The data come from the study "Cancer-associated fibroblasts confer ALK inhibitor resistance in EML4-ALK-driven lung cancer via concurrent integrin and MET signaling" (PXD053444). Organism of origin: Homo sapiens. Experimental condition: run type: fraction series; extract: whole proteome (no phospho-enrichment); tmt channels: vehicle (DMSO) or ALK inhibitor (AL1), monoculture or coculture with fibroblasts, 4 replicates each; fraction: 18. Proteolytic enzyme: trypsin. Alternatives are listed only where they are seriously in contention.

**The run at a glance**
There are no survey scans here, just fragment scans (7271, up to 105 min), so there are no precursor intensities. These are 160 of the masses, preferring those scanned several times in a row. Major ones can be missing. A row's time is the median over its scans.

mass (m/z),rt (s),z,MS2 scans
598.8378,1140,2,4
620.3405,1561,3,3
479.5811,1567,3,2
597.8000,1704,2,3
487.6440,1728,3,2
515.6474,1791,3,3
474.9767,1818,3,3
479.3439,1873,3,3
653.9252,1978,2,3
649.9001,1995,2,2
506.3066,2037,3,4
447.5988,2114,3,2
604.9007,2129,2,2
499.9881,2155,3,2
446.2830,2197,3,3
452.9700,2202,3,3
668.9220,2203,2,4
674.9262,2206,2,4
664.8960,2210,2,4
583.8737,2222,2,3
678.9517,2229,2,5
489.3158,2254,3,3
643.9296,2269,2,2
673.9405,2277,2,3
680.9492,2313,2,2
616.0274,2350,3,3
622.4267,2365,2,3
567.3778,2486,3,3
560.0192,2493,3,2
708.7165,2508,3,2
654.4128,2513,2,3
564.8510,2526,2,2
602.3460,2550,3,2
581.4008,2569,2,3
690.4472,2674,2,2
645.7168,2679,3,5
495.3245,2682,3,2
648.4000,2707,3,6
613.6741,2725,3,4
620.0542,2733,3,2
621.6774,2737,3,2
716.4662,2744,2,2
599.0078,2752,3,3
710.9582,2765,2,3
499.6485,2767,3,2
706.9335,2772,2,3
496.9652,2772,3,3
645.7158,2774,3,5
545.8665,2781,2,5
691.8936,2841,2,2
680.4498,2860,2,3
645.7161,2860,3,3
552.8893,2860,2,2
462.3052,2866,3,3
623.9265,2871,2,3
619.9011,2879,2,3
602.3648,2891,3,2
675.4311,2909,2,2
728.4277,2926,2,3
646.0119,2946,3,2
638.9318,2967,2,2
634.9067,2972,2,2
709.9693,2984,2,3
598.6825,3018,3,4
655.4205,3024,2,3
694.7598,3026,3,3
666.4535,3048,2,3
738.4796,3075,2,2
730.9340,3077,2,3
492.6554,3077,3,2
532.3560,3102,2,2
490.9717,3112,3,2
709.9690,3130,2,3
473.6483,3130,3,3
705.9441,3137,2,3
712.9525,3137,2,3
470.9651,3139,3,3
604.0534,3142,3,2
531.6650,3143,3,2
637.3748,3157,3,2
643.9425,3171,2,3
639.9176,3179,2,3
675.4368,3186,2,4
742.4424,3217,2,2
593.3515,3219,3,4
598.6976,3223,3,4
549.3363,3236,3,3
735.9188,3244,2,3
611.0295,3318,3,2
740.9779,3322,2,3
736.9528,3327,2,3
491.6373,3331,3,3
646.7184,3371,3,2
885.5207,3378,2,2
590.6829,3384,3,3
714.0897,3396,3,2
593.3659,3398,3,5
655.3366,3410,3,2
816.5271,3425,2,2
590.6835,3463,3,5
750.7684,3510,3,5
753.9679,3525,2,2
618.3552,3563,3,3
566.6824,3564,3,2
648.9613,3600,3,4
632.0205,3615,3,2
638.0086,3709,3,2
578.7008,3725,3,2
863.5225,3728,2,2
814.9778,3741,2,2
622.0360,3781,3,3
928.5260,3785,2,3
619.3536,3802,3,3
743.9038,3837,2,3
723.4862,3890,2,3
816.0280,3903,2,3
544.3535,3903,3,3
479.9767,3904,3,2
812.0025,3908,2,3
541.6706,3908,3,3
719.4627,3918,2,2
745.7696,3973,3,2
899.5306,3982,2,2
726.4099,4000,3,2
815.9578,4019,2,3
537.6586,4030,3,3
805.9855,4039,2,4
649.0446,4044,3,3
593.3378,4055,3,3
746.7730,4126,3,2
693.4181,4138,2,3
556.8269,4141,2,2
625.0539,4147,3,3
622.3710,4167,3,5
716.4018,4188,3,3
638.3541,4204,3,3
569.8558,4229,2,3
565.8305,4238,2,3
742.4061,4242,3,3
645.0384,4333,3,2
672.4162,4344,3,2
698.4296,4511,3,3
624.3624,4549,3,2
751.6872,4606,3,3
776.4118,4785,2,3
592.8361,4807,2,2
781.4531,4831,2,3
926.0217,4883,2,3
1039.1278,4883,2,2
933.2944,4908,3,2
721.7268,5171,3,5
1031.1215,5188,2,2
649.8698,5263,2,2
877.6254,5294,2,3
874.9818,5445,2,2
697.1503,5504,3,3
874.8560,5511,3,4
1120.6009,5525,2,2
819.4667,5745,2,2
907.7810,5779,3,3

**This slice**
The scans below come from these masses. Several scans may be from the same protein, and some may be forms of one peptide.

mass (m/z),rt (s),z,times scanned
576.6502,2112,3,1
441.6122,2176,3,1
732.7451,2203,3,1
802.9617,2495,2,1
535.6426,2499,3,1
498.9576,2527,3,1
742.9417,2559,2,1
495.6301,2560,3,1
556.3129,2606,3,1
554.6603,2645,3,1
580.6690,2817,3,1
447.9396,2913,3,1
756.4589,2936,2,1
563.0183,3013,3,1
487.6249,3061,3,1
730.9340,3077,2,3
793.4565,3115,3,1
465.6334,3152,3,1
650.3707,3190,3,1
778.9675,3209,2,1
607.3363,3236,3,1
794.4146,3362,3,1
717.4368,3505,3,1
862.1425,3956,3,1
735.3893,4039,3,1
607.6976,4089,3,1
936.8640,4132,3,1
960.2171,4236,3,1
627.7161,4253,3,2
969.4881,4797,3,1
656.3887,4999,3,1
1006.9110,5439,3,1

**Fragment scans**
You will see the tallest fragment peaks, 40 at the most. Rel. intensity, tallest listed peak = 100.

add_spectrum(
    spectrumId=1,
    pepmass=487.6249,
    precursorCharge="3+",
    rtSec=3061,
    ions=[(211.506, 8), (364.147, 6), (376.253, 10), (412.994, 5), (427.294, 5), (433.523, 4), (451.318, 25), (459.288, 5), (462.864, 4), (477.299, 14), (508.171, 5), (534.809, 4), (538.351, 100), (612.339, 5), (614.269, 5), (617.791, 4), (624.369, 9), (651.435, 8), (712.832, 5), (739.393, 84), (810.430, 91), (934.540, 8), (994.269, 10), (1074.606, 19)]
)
Ion assignments: {"y2": 538.351, "b5": 810.430, "b4": 739.393, "y1": 451.318, "b2": 477.299, "b1": 376.253, "b3": 624.369, "y3": 651.435, "internal TFD": 364.147, "b2-H2O": 459.288}
Candidates, best first: {"[+304.2071]-ATFDAISK[+304.2071]": 0.99}

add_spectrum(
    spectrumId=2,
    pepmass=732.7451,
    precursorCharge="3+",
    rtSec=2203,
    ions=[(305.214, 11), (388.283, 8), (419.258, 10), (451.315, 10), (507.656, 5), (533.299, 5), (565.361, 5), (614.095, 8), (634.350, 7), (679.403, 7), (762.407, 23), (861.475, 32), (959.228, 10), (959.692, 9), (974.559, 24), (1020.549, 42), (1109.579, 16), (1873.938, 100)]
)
Ion assignments: {"b5": 861.475, "b6": 974.559, "b4": 762.407, "y6": 1109.579, "whole tag": 305.214, "b1": 419.258, "y1": 451.315, "b3": 634.350, "y3": 679.403, "b2": 533.299, "y2": 565.361}
Candidates, best first: {"[+304.2071]-NNTQVLINC[+57.0215]RNNK[+304.2071]": 0.99}

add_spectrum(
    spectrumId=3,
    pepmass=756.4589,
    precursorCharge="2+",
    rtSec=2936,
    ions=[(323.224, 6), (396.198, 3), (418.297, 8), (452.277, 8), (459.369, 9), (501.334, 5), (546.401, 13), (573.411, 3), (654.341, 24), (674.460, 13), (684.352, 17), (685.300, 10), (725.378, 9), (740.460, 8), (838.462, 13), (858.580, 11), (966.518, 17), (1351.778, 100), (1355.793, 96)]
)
Ion assignments: nothing assigned
Candidates, best first: unidentified

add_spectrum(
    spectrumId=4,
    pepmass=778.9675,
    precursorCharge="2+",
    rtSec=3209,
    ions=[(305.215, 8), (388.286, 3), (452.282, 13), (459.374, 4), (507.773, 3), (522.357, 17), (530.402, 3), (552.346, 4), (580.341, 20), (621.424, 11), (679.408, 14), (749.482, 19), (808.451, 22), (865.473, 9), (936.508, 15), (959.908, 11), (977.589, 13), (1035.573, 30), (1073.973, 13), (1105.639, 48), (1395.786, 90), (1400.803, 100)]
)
Ion assignments: {"b8": 1035.573, "b5": 808.451, "b3": 580.341, "y5": 749.482, "y2": 522.357, "b7": 936.508, "b4": 679.408, "y7": 977.589, "b1": 452.282, "y3": 621.424, "b6": 865.473, "whole tag": 305.215, "a3": 552.346}
Candidates, best first: {"[+304.2071]-FGAVEGAVAK[+304.2071]": 0.99}

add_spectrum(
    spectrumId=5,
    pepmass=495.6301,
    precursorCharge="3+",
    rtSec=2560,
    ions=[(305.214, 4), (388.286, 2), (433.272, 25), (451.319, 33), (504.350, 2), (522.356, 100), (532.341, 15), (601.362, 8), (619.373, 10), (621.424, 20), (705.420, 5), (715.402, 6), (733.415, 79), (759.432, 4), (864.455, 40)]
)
Ion assignments: {"y2": 522.356, "b4": 733.415, "b5": 864.455, "y1": 451.319, "b1": 433.272, "y3": 621.424, "b2": 532.341, "b3": 619.373, "b3-H2O": 601.362, "b4-H2O": 715.402, "a4": 705.420, "whole tag": 305.214, "a2": 504.350}
Candidates, best first: {"[+304.2071]-QVSNMVAK[+304.2071]": 0.99}

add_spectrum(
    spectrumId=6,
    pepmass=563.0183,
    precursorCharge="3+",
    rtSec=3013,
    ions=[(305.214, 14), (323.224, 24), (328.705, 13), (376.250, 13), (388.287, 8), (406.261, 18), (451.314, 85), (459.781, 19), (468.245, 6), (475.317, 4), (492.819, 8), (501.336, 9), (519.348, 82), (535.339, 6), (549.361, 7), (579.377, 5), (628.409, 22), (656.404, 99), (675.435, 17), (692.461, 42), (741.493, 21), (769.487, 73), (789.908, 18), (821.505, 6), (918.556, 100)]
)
Ion assignments: {"y5": 918.556, "b3": 656.404, "y1": 451.314, "b2": 519.348, "b4": 769.487, "y3": 692.461, "a3": 628.409, "a4": 741.493, "y5^2": 459.781, "b1": 406.261, "y3-NH3": 675.435, "whole tag": 305.214, "b3^2": 328.705, "b2-H2O": 501.336, "internal LPEQ": 468.245, "y4": 821.505}
Candidates, best first: {"[+304.2071]-TIHLPEQLK[+304.2071]": 0.99}

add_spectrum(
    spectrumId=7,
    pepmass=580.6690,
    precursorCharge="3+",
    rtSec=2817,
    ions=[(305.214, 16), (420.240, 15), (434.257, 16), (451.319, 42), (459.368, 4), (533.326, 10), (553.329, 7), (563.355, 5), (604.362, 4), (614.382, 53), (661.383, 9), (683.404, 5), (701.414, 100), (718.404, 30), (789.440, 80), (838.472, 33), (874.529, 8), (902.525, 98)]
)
Ion assignments: {"y3": 701.414, "b6": 902.525, "b5": 789.440, "y2": 614.382, "y1": 451.319, "y4": 838.472, "b4": 718.404, "whole tag": 305.214, "b1": 420.240, "b2": 533.326, "b3": 661.383, "a6": 874.529, "y3-H2O": 683.404}
Candidates, best first: {"[+304.2071]-DIQGALHSYK[+304.2071]": 0.99}

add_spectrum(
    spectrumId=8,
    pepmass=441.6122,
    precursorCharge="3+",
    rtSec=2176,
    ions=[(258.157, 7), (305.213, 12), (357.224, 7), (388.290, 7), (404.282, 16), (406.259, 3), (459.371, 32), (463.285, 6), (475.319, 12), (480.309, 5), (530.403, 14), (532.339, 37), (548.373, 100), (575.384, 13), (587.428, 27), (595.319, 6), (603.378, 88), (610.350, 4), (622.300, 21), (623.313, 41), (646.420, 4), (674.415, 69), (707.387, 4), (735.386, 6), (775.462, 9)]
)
Ion assignments: {"y2": 548.373, "b4": 603.378, "b5": 674.415, "b3": 532.339, "b1": 404.282, "a4": 575.384, "b2": 475.319, "whole tag": 305.213, "b6": 775.462, "a5": 646.420}
Candidates, best first: {"[+304.2071]-VAGAATPK[+304.2071]": 0.90}

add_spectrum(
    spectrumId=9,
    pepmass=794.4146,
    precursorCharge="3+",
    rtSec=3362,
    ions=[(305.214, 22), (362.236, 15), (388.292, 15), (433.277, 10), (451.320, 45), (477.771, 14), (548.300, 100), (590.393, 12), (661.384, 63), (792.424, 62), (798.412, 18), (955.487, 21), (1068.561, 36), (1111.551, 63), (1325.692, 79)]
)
Ion assignments: {"b3": 548.300, "y8": 1325.692, "b4": 661.384, "b5": 792.424, "y1": 451.320, "y5": 1068.561, "whole tag": 305.214, "b6": 955.487, "b1": 362.236, "y2-NH3": 590.393, "b2": 433.277}
Candidates, best first: {"[+304.2071]-GADIMYTGTVDC[+57.0215]WRK[+304.2071]": 0.99}

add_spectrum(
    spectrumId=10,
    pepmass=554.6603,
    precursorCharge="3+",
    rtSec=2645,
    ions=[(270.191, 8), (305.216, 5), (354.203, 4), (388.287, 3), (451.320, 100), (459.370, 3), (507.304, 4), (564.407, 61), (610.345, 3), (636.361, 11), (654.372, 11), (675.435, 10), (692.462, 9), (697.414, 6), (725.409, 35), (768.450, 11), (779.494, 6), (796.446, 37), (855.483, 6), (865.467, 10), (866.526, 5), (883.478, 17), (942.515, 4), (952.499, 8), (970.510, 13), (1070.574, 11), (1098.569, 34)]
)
Ion assignments: {"y1": 451.320, "y2": 564.407, "b7": 796.446, "b6": 725.409, "b10": 1098.569, "b8": 883.478, "b9": 970.510, "a7": 768.450, "b5": 654.372, "a10": 1070.574, "b5-H2O": 636.361, "b8-H2O": 865.467, "y3-NH3": 675.435, "y3": 692.462, "b9-H2O": 952.499, "b2": 270.191, "y4": 779.494, "a6": 697.414, "a8": 855.483, "whole tag": 305.216, "y5": 866.526, "a9": 942.515, "b6-H2O^2": 354.203}
Candidates, best first: {"RIPWTAASSQLK[+304.2071]": 0.99}

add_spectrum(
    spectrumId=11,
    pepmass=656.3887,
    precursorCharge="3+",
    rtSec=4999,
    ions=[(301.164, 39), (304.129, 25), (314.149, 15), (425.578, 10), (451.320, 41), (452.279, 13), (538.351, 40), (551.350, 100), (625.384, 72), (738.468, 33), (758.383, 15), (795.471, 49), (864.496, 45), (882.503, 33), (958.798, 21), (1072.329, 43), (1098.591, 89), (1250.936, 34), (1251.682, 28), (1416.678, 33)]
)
Ion assignments: {"b2": 551.350, "b7-H2O": 1098.591, "y3": 625.384, "b4": 795.471, "b5-H2O": 864.496, "y1": 451.320, "y2": 538.351, "b5": 882.503, "y4": 738.468, "b1": 452.279}
Candidates, best first: {"[+304.2071]-FVPFSFSLLSSK[+304.2071]": 0.99}

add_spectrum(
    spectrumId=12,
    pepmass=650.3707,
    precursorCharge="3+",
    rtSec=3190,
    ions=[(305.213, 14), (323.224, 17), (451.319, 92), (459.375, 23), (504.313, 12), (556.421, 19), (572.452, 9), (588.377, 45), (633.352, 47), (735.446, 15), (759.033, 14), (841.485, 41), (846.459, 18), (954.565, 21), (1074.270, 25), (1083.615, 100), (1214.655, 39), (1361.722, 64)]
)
Ion assignments: {"b10": 1083.615, "y1": 451.319, "b12": 1361.722, "y2": 588.377, "b8": 841.485, "b11": 1214.655, "b9": 954.565, "y3": 735.446, "whole tag": 305.213}
Candidates, best first: {"NIRTVVTGIEMFHK[+304.2071]": 0.90}

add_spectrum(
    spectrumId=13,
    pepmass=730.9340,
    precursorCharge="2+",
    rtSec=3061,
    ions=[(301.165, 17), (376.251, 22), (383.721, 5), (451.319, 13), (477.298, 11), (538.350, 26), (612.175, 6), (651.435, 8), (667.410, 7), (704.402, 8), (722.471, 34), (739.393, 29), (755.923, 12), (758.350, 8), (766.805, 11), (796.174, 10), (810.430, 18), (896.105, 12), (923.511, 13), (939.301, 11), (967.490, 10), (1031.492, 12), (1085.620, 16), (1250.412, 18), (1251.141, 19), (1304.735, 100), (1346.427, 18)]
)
Same neutral mass as scan 1, in a different charge state and at about the same time. Shared peaks include that scan's b1, b2, b4, b5, y1, y2 and y3.
Ion assignments: {"y4": 722.471, "b4": 739.393, "y2": 538.350, "b1": 376.251, "b5": 810.430, "y7": 1085.620, "b6": 923.511, "y1": 451.319, "b2": 477.298, "y3": 651.435}
Candidates, best first: {"[+304.2071]-ATFDAISK[+304.2071]": 0.99}

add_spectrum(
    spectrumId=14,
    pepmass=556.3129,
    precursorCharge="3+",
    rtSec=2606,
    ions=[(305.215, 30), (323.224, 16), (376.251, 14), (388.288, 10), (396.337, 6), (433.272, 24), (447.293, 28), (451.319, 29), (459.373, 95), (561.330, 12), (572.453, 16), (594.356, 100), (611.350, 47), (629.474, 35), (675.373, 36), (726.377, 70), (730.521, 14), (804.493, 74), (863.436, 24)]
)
Ion assignments: {"b3": 594.356, "b5": 804.493, "y3": 726.377, "y2": 611.350, "whole tag": 305.215, "y1": 451.319, "y4": 863.436, "b1": 376.251}
Candidates, best first: {"[+304.2071]-AAFPLHDC[+57.0215]K[+304.2071]": 0.99}

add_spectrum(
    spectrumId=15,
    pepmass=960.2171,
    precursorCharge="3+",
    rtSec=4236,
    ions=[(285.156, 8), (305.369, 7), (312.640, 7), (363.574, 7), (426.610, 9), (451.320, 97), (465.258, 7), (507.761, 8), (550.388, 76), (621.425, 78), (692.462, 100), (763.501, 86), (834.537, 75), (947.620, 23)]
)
Ion assignments: {"y4": 692.462, "y1": 451.320, "y5": 763.501, "y3": 621.425, "y2": 550.388, "y6": 834.537, "y7": 947.620, "internal GNL": 285.156}
Candidates, best first: {"[+304.2071]-VERDIGEGNLSTAAAAALAAAAVK[+304.2071] selected as M+1": 0.90}

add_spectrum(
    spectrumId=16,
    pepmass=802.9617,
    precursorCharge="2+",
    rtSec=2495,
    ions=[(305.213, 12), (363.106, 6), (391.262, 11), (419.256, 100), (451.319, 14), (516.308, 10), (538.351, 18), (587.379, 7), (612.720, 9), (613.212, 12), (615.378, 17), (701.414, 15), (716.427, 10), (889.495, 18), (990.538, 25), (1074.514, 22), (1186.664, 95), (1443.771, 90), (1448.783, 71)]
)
Ion assignments: {"b1": 419.256, "y8": 1186.664, "y6": 990.538, "y5": 889.495, "y2": 538.351, "b3": 615.378, "y3": 701.414, "y1": 451.319, "whole tag": 305.213, "a1": 391.262, "b4": 716.427, "b2": 516.308, "a3": 587.379}
Candidates, best first: {"[+304.2071]-NPVTSTYSK[+304.2071]": 0.99}

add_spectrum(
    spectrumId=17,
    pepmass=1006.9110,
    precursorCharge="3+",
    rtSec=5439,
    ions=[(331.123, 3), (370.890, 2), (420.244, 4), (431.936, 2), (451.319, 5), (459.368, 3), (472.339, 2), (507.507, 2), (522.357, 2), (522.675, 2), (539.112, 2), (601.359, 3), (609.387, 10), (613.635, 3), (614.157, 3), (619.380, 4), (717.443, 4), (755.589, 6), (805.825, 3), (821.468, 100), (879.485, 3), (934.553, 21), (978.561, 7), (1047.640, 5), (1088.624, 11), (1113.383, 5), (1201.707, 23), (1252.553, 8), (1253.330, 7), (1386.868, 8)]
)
Ion assignments: {"y5": 821.468, "b9": 1201.707, "y6": 934.553, "b8": 1088.624, "y3": 609.387, "y1": 451.319, "y7": 1047.640, "b4": 717.443, "b1": 420.244, "y2": 522.357}
Candidates, best first: {"[+304.2071]-DILATNGVIHYIDELLIPDSAK[+304.2071]": 0.90}

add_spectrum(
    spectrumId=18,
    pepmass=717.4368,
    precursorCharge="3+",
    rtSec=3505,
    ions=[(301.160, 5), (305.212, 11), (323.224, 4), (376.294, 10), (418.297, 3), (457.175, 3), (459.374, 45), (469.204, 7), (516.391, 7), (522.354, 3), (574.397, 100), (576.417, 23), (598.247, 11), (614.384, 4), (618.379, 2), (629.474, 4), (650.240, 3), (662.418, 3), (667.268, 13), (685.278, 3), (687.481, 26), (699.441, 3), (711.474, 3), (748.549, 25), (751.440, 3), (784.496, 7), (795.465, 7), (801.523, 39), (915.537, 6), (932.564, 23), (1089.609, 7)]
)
Ion assignments: nothing assigned
Candidates, best first: no peptide assigned

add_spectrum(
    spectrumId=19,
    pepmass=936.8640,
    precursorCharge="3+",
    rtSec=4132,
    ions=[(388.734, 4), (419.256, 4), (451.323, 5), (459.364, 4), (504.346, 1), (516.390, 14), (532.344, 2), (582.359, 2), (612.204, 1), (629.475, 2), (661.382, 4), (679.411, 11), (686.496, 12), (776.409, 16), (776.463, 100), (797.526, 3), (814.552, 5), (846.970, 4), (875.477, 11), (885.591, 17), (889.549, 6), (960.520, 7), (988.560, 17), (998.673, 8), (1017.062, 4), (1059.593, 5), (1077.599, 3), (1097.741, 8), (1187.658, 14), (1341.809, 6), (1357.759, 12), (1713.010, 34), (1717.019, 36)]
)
Ion assignments: {"y4": 776.463, "y3": 679.411, "b15^2": 960.520, "y5": 889.549, "b7-H2O": 1059.593, "y1": 451.323, "b16^2": 1017.062, "y4^2": 388.734, "b7": 1077.599, "y2": 582.359}
Candidates, best first: {"[+304.2071]-SRIFPGDTILETGEVIPPMK[+304.2071]": 0.90}

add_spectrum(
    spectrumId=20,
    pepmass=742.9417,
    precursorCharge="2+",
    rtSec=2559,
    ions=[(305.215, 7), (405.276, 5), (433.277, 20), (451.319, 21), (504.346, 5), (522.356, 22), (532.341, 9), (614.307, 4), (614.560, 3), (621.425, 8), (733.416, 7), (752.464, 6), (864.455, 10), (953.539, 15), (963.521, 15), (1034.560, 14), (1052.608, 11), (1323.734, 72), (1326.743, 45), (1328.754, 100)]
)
The same neutral mass as scan 5, at another charge and at about the same time. Shared peaks include that scan's b1, b2, b4, b5, y1, y2 and y3.
Ion assignments: {"y2": 522.356, "y1": 451.319, "b1": 433.277, "b6": 963.521, "y6": 953.539, "b7": 1034.560, "y7": 1052.608, "b5": 864.455, "b2": 532.341, "y3": 621.425, "whole tag": 305.215, "b4": 733.416, "y4": 752.464, "a2": 504.346, "a1": 405.276}
Candidates, best first: {"[+304.2071]-QVSNMVAK[+304.2071]": 0.99}

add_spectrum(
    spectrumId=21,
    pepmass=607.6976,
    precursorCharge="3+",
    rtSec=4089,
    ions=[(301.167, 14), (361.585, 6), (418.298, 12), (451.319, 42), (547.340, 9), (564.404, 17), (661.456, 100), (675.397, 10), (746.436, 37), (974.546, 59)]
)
Ion assignments: {"y3": 661.456, "b6": 974.546, "y1": 451.319, "b4": 746.436, "y2": 564.404, "b1": 418.298, "b3": 675.397, "b2": 547.340}
Candidates, best first: {"[+304.2071]-LEQAVEWPLK[+304.2071]": 0.99}

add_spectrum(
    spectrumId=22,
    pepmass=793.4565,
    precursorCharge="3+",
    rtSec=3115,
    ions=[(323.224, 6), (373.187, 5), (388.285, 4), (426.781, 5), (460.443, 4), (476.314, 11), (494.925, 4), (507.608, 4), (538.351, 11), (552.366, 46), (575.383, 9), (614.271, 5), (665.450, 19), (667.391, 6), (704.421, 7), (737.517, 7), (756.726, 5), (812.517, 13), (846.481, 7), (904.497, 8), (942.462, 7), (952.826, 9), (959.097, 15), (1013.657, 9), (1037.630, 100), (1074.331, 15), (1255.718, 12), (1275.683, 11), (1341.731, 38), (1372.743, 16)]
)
Ion assignments: {"y6": 1037.630, "y2": 552.366, "b7": 1341.731, "y3": 665.450, "y9": 1372.743, "y4": 812.517, "b1": 737.517, "internal PQF": 373.187}
Candidates, best first: {"[+304.2071]-K[+304.2071]GPDGYDPQFITK[+304.2071]": 0.99}

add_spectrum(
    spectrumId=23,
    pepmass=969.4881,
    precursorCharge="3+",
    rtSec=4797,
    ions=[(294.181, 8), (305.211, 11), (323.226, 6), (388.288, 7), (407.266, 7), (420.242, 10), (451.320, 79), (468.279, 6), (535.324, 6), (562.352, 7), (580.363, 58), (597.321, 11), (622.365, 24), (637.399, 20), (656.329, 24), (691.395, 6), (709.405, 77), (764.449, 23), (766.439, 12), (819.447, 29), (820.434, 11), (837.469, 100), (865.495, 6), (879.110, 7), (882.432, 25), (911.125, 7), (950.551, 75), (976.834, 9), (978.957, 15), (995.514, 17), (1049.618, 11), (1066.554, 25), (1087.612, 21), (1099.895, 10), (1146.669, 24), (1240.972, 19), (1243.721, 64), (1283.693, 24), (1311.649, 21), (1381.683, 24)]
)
Ion assignments: {"y4": 837.469, "y1": 451.320, "y5": 950.551, "b4": 882.432, "b6": 1066.554, "b9": 1381.683, "y6": 1087.612, "y2": 637.399, "b5": 995.514, "y3": 766.439, "whole tag": 305.211, "b1": 420.242}
Candidates, best first: {"[+304.2071]-DFWELASLDC[+57.0215]YNHLAEWK[+304.2071] selected as M+1": 0.98}

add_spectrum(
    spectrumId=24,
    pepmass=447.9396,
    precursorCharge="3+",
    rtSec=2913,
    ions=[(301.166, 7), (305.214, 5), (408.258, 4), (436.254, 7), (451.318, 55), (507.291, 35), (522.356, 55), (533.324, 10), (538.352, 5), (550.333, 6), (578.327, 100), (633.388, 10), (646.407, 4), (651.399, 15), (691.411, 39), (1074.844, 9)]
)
Ion assignments: {"b3": 578.327, "y2": 522.356, "y1": 451.318, "b4": 691.411, "b2": 507.291, "y3": 651.399, "y3-H2O": 633.388, "b1": 436.254, "a3": 550.333, "whole tag": 305.214, "a1": 408.258}
Candidates, best first: {"[+304.2071]-MAALEAK[+304.2071]": 0.99}

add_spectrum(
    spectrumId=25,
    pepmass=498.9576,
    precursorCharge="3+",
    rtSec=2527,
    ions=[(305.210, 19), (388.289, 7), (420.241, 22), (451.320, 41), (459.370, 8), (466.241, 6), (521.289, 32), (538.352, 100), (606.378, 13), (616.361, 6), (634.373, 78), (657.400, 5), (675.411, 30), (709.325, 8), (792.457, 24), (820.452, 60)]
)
Ion assignments: {"y2": 538.352, "b3": 634.373, "b4": 820.452, "y1": 451.320, "b2": 521.289, "y3": 675.411, "a4": 792.457, "b1": 420.241, "a3": 606.378, "b3-H2O": 616.361, "y3-H2O": 657.400}
Candidates, best first: {"[+304.2071]-DTLWHSK[+304.2071]": 0.99}

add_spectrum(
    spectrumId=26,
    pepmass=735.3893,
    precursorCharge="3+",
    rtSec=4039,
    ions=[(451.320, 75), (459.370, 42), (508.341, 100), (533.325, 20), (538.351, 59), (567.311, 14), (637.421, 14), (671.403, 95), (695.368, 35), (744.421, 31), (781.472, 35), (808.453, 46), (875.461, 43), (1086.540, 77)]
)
Ion assignments: {"y2": 508.341, "y3": 671.403, "b6": 1086.540, "y1": 451.320, "b4": 808.453, "b3": 695.368, "b2": 567.311}
Candidates, best first: {"[+304.2071]-FDQIYDVGYQYGK[+304.2071]": 0.99}
Probable second peptide in the scan: [+304.2071]-DIPNMFMDSAGSVSK[+304.2071], charge 3, m/z 736.38; its peaks: b2 533.325, y2 538.351, y3 637.421, b4 744.421, y5 781.472, b5 875.461

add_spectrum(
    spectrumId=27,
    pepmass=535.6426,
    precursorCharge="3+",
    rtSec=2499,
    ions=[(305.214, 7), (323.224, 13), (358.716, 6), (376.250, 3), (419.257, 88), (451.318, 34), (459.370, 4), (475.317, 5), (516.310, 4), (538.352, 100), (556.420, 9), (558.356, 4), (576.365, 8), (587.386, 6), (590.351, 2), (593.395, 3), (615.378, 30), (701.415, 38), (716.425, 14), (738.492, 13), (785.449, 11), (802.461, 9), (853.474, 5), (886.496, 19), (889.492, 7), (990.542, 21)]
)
Same neutral mass as scan 16, in a different charge state and at about the same time. Shared peaks include scan 16's b2, b3, b4, y1, y2, y3, y5 and y6.
Ion assignments: {"y2": 538.352, "b1": 419.257, "y3": 701.415, "y1": 451.318, "b3": 615.378, "y6": 990.542, "b6-H2O": 886.496, "b4": 716.425, "b5-H2O": 785.449, "y4": 802.461, "y5": 889.492, "whole tag": 305.214, "a3": 587.386, "b2": 516.310}
Candidates, best first: {"[+304.2071]-NPVTSTYSK[+304.2071]": 0.99}

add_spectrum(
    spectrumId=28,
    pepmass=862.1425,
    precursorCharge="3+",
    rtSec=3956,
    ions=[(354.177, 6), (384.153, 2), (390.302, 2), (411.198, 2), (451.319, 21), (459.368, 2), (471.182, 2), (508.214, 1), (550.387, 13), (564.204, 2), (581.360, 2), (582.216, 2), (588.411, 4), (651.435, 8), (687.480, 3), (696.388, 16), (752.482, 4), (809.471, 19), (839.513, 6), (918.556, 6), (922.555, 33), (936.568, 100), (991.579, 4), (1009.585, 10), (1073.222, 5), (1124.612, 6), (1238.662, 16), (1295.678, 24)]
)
Ion assignments: {"y6": 936.568, "b5": 922.555, "b9": 1295.678, "y1": 451.319, "b4": 809.471, "b8": 1238.662, "b3": 696.388, "y2": 550.387, "b6": 1009.585, "y3": 651.435, "b7": 1124.612, "y6-H2O": 918.556, "internal PQQ": 354.177, "y5": 839.513, "y4": 752.482, "b6-H2O": 991.579, "internal GPQQ": 411.198, "a1": 390.302, "b2": 581.360, "internal DNGP": 384.153}
Candidates, best first: {"[+304.2071]-IYDILSDNGPQQPSTTVK[+304.2071]": 0.99}

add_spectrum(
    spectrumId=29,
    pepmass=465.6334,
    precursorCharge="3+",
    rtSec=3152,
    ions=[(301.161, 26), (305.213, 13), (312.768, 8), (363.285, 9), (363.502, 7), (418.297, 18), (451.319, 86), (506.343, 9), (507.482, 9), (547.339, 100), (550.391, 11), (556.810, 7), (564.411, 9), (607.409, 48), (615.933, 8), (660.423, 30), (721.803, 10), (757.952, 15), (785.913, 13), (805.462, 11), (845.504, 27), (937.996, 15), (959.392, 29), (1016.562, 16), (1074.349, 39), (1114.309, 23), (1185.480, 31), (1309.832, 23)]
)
Ion assignments: {"b2": 547.339, "y1": 451.319, "y3": 607.409, "b3": 660.423, "b5": 845.504, "b1": 418.297, "whole tag": 305.213, "y2": 550.391}
Candidates, best first: {"[+304.2071]-LELQGVK[+304.2071]": 0.99}

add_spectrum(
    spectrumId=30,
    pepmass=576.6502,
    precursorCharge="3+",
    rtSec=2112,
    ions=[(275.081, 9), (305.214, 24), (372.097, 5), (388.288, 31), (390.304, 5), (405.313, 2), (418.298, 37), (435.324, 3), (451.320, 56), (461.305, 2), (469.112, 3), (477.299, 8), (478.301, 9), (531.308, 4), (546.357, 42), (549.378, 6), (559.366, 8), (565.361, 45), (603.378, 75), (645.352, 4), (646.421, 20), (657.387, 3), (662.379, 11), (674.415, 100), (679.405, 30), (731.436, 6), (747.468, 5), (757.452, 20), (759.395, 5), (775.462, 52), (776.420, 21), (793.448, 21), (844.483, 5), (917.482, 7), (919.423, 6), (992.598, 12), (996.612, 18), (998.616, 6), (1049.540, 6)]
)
Ion assignments: {"b4": 674.415, "b3": 603.378, "y1": 451.320, "b5": 775.462, "y2": 565.361, "b2": 546.357, "b1": 418.298, "y3": 679.405, "whole tag": 305.214, "y4": 793.448, "y4-NH3": 776.420, "b5-H2O": 757.452, "a4": 646.421, "y3-NH3": 662.379, "internal C[+57.0215]N": 275.081, "b6-H2O": 917.482, "b7": 1049.540, "a5": 747.468, "a1": 390.304, "b4-NH3": 657.387}
Candidates, best first: {"[+304.2071]-LQGATC[+57.0215]NNNK[+304.2071]": 0.99}

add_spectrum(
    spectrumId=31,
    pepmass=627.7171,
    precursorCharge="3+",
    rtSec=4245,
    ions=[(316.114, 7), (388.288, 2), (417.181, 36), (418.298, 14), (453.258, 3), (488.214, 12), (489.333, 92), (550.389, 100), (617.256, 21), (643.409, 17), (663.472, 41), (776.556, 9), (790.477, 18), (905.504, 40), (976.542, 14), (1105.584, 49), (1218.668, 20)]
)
Ion assignments: {"y2": 550.389, "b2": 489.333, "b8": 1105.584, "y3": 663.472, "b6": 905.504, "internal PGFDAE": 617.256, "b9": 1218.668, "b5": 790.477, "b4": 643.409, "b7": 976.542, "b1": 418.298, "internal PGFDA": 488.214, "y4": 776.556, "internal DAE": 316.114}
Candidates, best first: {"[+304.2071]-LAPGFDAELIVK[+304.2071]": 0.99}

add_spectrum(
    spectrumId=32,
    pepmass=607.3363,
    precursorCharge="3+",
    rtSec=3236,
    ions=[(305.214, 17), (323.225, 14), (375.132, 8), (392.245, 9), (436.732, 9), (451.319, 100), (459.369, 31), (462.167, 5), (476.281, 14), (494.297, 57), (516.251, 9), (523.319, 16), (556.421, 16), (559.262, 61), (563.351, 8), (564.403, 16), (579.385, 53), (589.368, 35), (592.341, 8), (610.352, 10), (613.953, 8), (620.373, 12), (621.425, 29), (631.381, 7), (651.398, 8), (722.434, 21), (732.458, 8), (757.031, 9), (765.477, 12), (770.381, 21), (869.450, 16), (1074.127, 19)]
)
Ion assignments: {"y1": 451.319, "y3": 621.425, "b4": 770.381, "whole tag": 305.214, "y2": 564.403, "b2": 523.319, "b5": 869.450, "y5": 765.477, "b3": 610.352, "b3-H2O": 592.341, "internal C[+57.0215]VD": 375.132, "internal SC[+57.0215]VD": 462.167}
Candidates, best first: {"[+304.2071]-FASC[+57.0215]VDASGGLK[+304.2071]": 0.99}

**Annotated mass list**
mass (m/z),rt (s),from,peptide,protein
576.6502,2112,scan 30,[+304.2071]-LQGATC[+57.0215]NNNK[+304.2071],DYNC1H1
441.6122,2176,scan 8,[+304.2071]-VAGAATPK[+304.2071],H1-3
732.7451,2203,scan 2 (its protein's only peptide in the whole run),[+304.2071]-NNTQVLINC[+57.0215]RNNK[+304.2071],SNRPD2 (rests on one peptide)
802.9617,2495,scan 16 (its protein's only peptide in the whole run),[+304.2071]-NPVTSTYSK[+304.2071],PRKAA1 (rests on one peptide)
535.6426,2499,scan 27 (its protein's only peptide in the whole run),[+304.2071]-NPVTSTYSK[+304.2071],PRKAA1 (rests on one peptide)
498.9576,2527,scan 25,[+304.2071]-DTLWHSK[+304.2071],ERBIN
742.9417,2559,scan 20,[+304.2071]-QVSNMVAK[+304.2071],PRKDC
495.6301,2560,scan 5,[+304.2071]-QVSNMVAK[+304.2071],PRKDC
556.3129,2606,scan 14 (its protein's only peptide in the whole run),[+304.2071]-AAFPLHDC[+57.0215]K[+304.2071],ANO6 (rests on one peptide)
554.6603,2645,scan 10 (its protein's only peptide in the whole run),RIPWTAASSQLK[+304.2071],SLIRP (rests on one peptide)
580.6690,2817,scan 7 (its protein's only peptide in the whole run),[+304.2071]-DIQGALHSYK[+304.2071],EXOC8 (rests on one peptide)
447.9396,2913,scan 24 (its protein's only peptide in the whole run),[+304.2071]-MAALEAK[+304.2071],SSB (rests on one peptide)
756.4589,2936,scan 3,not assigned,-
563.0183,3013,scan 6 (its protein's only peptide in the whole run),[+304.2071]-TIHLPEQLK[+304.2071],TEX10 (rests on one peptide)
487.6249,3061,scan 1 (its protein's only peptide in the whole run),[+304.2071]-ATFDAISK[+304.2071],RPS2 (rests on one peptide)
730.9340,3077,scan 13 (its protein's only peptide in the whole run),[+304.2071]-ATFDAISK[+304.2071],RPS2 (rests on one peptide)
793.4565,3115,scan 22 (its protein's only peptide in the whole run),[+304.2071]-K[+304.2071]GPDGYDPQFITK[+304.2071],MOV10 (rests on one peptide)
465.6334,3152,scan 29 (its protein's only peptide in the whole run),[+304.2071]-LELQGVK[+304.2071],GLOD4 (rests on one peptide)
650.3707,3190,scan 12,NIRTVVTGIEMFHK[+304.2071],TUFM
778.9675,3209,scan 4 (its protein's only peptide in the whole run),[+304.2071]-FGAVEGAVAK[+304.2071],PTGES2 (rests on one peptide)
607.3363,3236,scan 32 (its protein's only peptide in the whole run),[+304.2071]-FASC[+57.0215]VDASGGLK[+304.2071],RBM12B (rests on one peptide)
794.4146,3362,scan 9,[+304.2071]-GADIMYTGTVDC[+57.0215]WRK[+304.2071],SLC25A4 (or a close relative)
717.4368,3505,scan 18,not assigned,-
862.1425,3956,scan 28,[+304.2071]-IYDILSDNGPQQPSTTVK[+304.2071],ERBIN
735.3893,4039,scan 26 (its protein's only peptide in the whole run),[+304.2071]-FDQIYDVGYQYGK[+304.2071],PNPLA6 (rests on one peptide)
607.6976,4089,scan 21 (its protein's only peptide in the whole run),[+304.2071]-LEQAVEWPLK[+304.2071],AFG2A (rests on one peptide)
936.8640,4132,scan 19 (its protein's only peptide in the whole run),[+304.2071]-SRIFPGDTILETGEVIPPMK[+304.2071],NDUFB6 (rests on one peptide)
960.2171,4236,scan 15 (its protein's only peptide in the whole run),[+304.2071]-VERDIGEGNLSTAAAAALAAAAVK[+304.2071] selected as M+1,SMARCC2 (rests on one peptide)
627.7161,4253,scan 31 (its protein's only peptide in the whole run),[+304.2071]-LAPGFDAELIVK[+304.2071],FKBP9 (or a close relative) (rests on one peptide)
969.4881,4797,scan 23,[+304.2071]-DFWELASLDC[+57.0215]YNHLAEWK[+304.2071] selected as M+1,PRKDC
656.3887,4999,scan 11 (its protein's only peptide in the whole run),[+304.2071]-FVPFSFSLLSSK[+304.2071],ATP6V0A2 (rests on one peptide)
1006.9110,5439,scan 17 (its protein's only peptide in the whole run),[+304.2071]-DILATNGVIHYIDELLIPDSAK[+304.2071],TGFBI (rests on one peptide)

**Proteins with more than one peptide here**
- Scans 5, 20 and 23: 2 peptides of DNA-dependent protein kinase catalytic subunit (PRKDC, P78527). These scans cover residues 322-329 and 2992-3009 of its 4128 residues.
- Scans 25 and 28: 2 peptides of Erbin (ERBIN, Q96RT1). These scans cover residues 883-900 and 989-995 of its 1412 residues.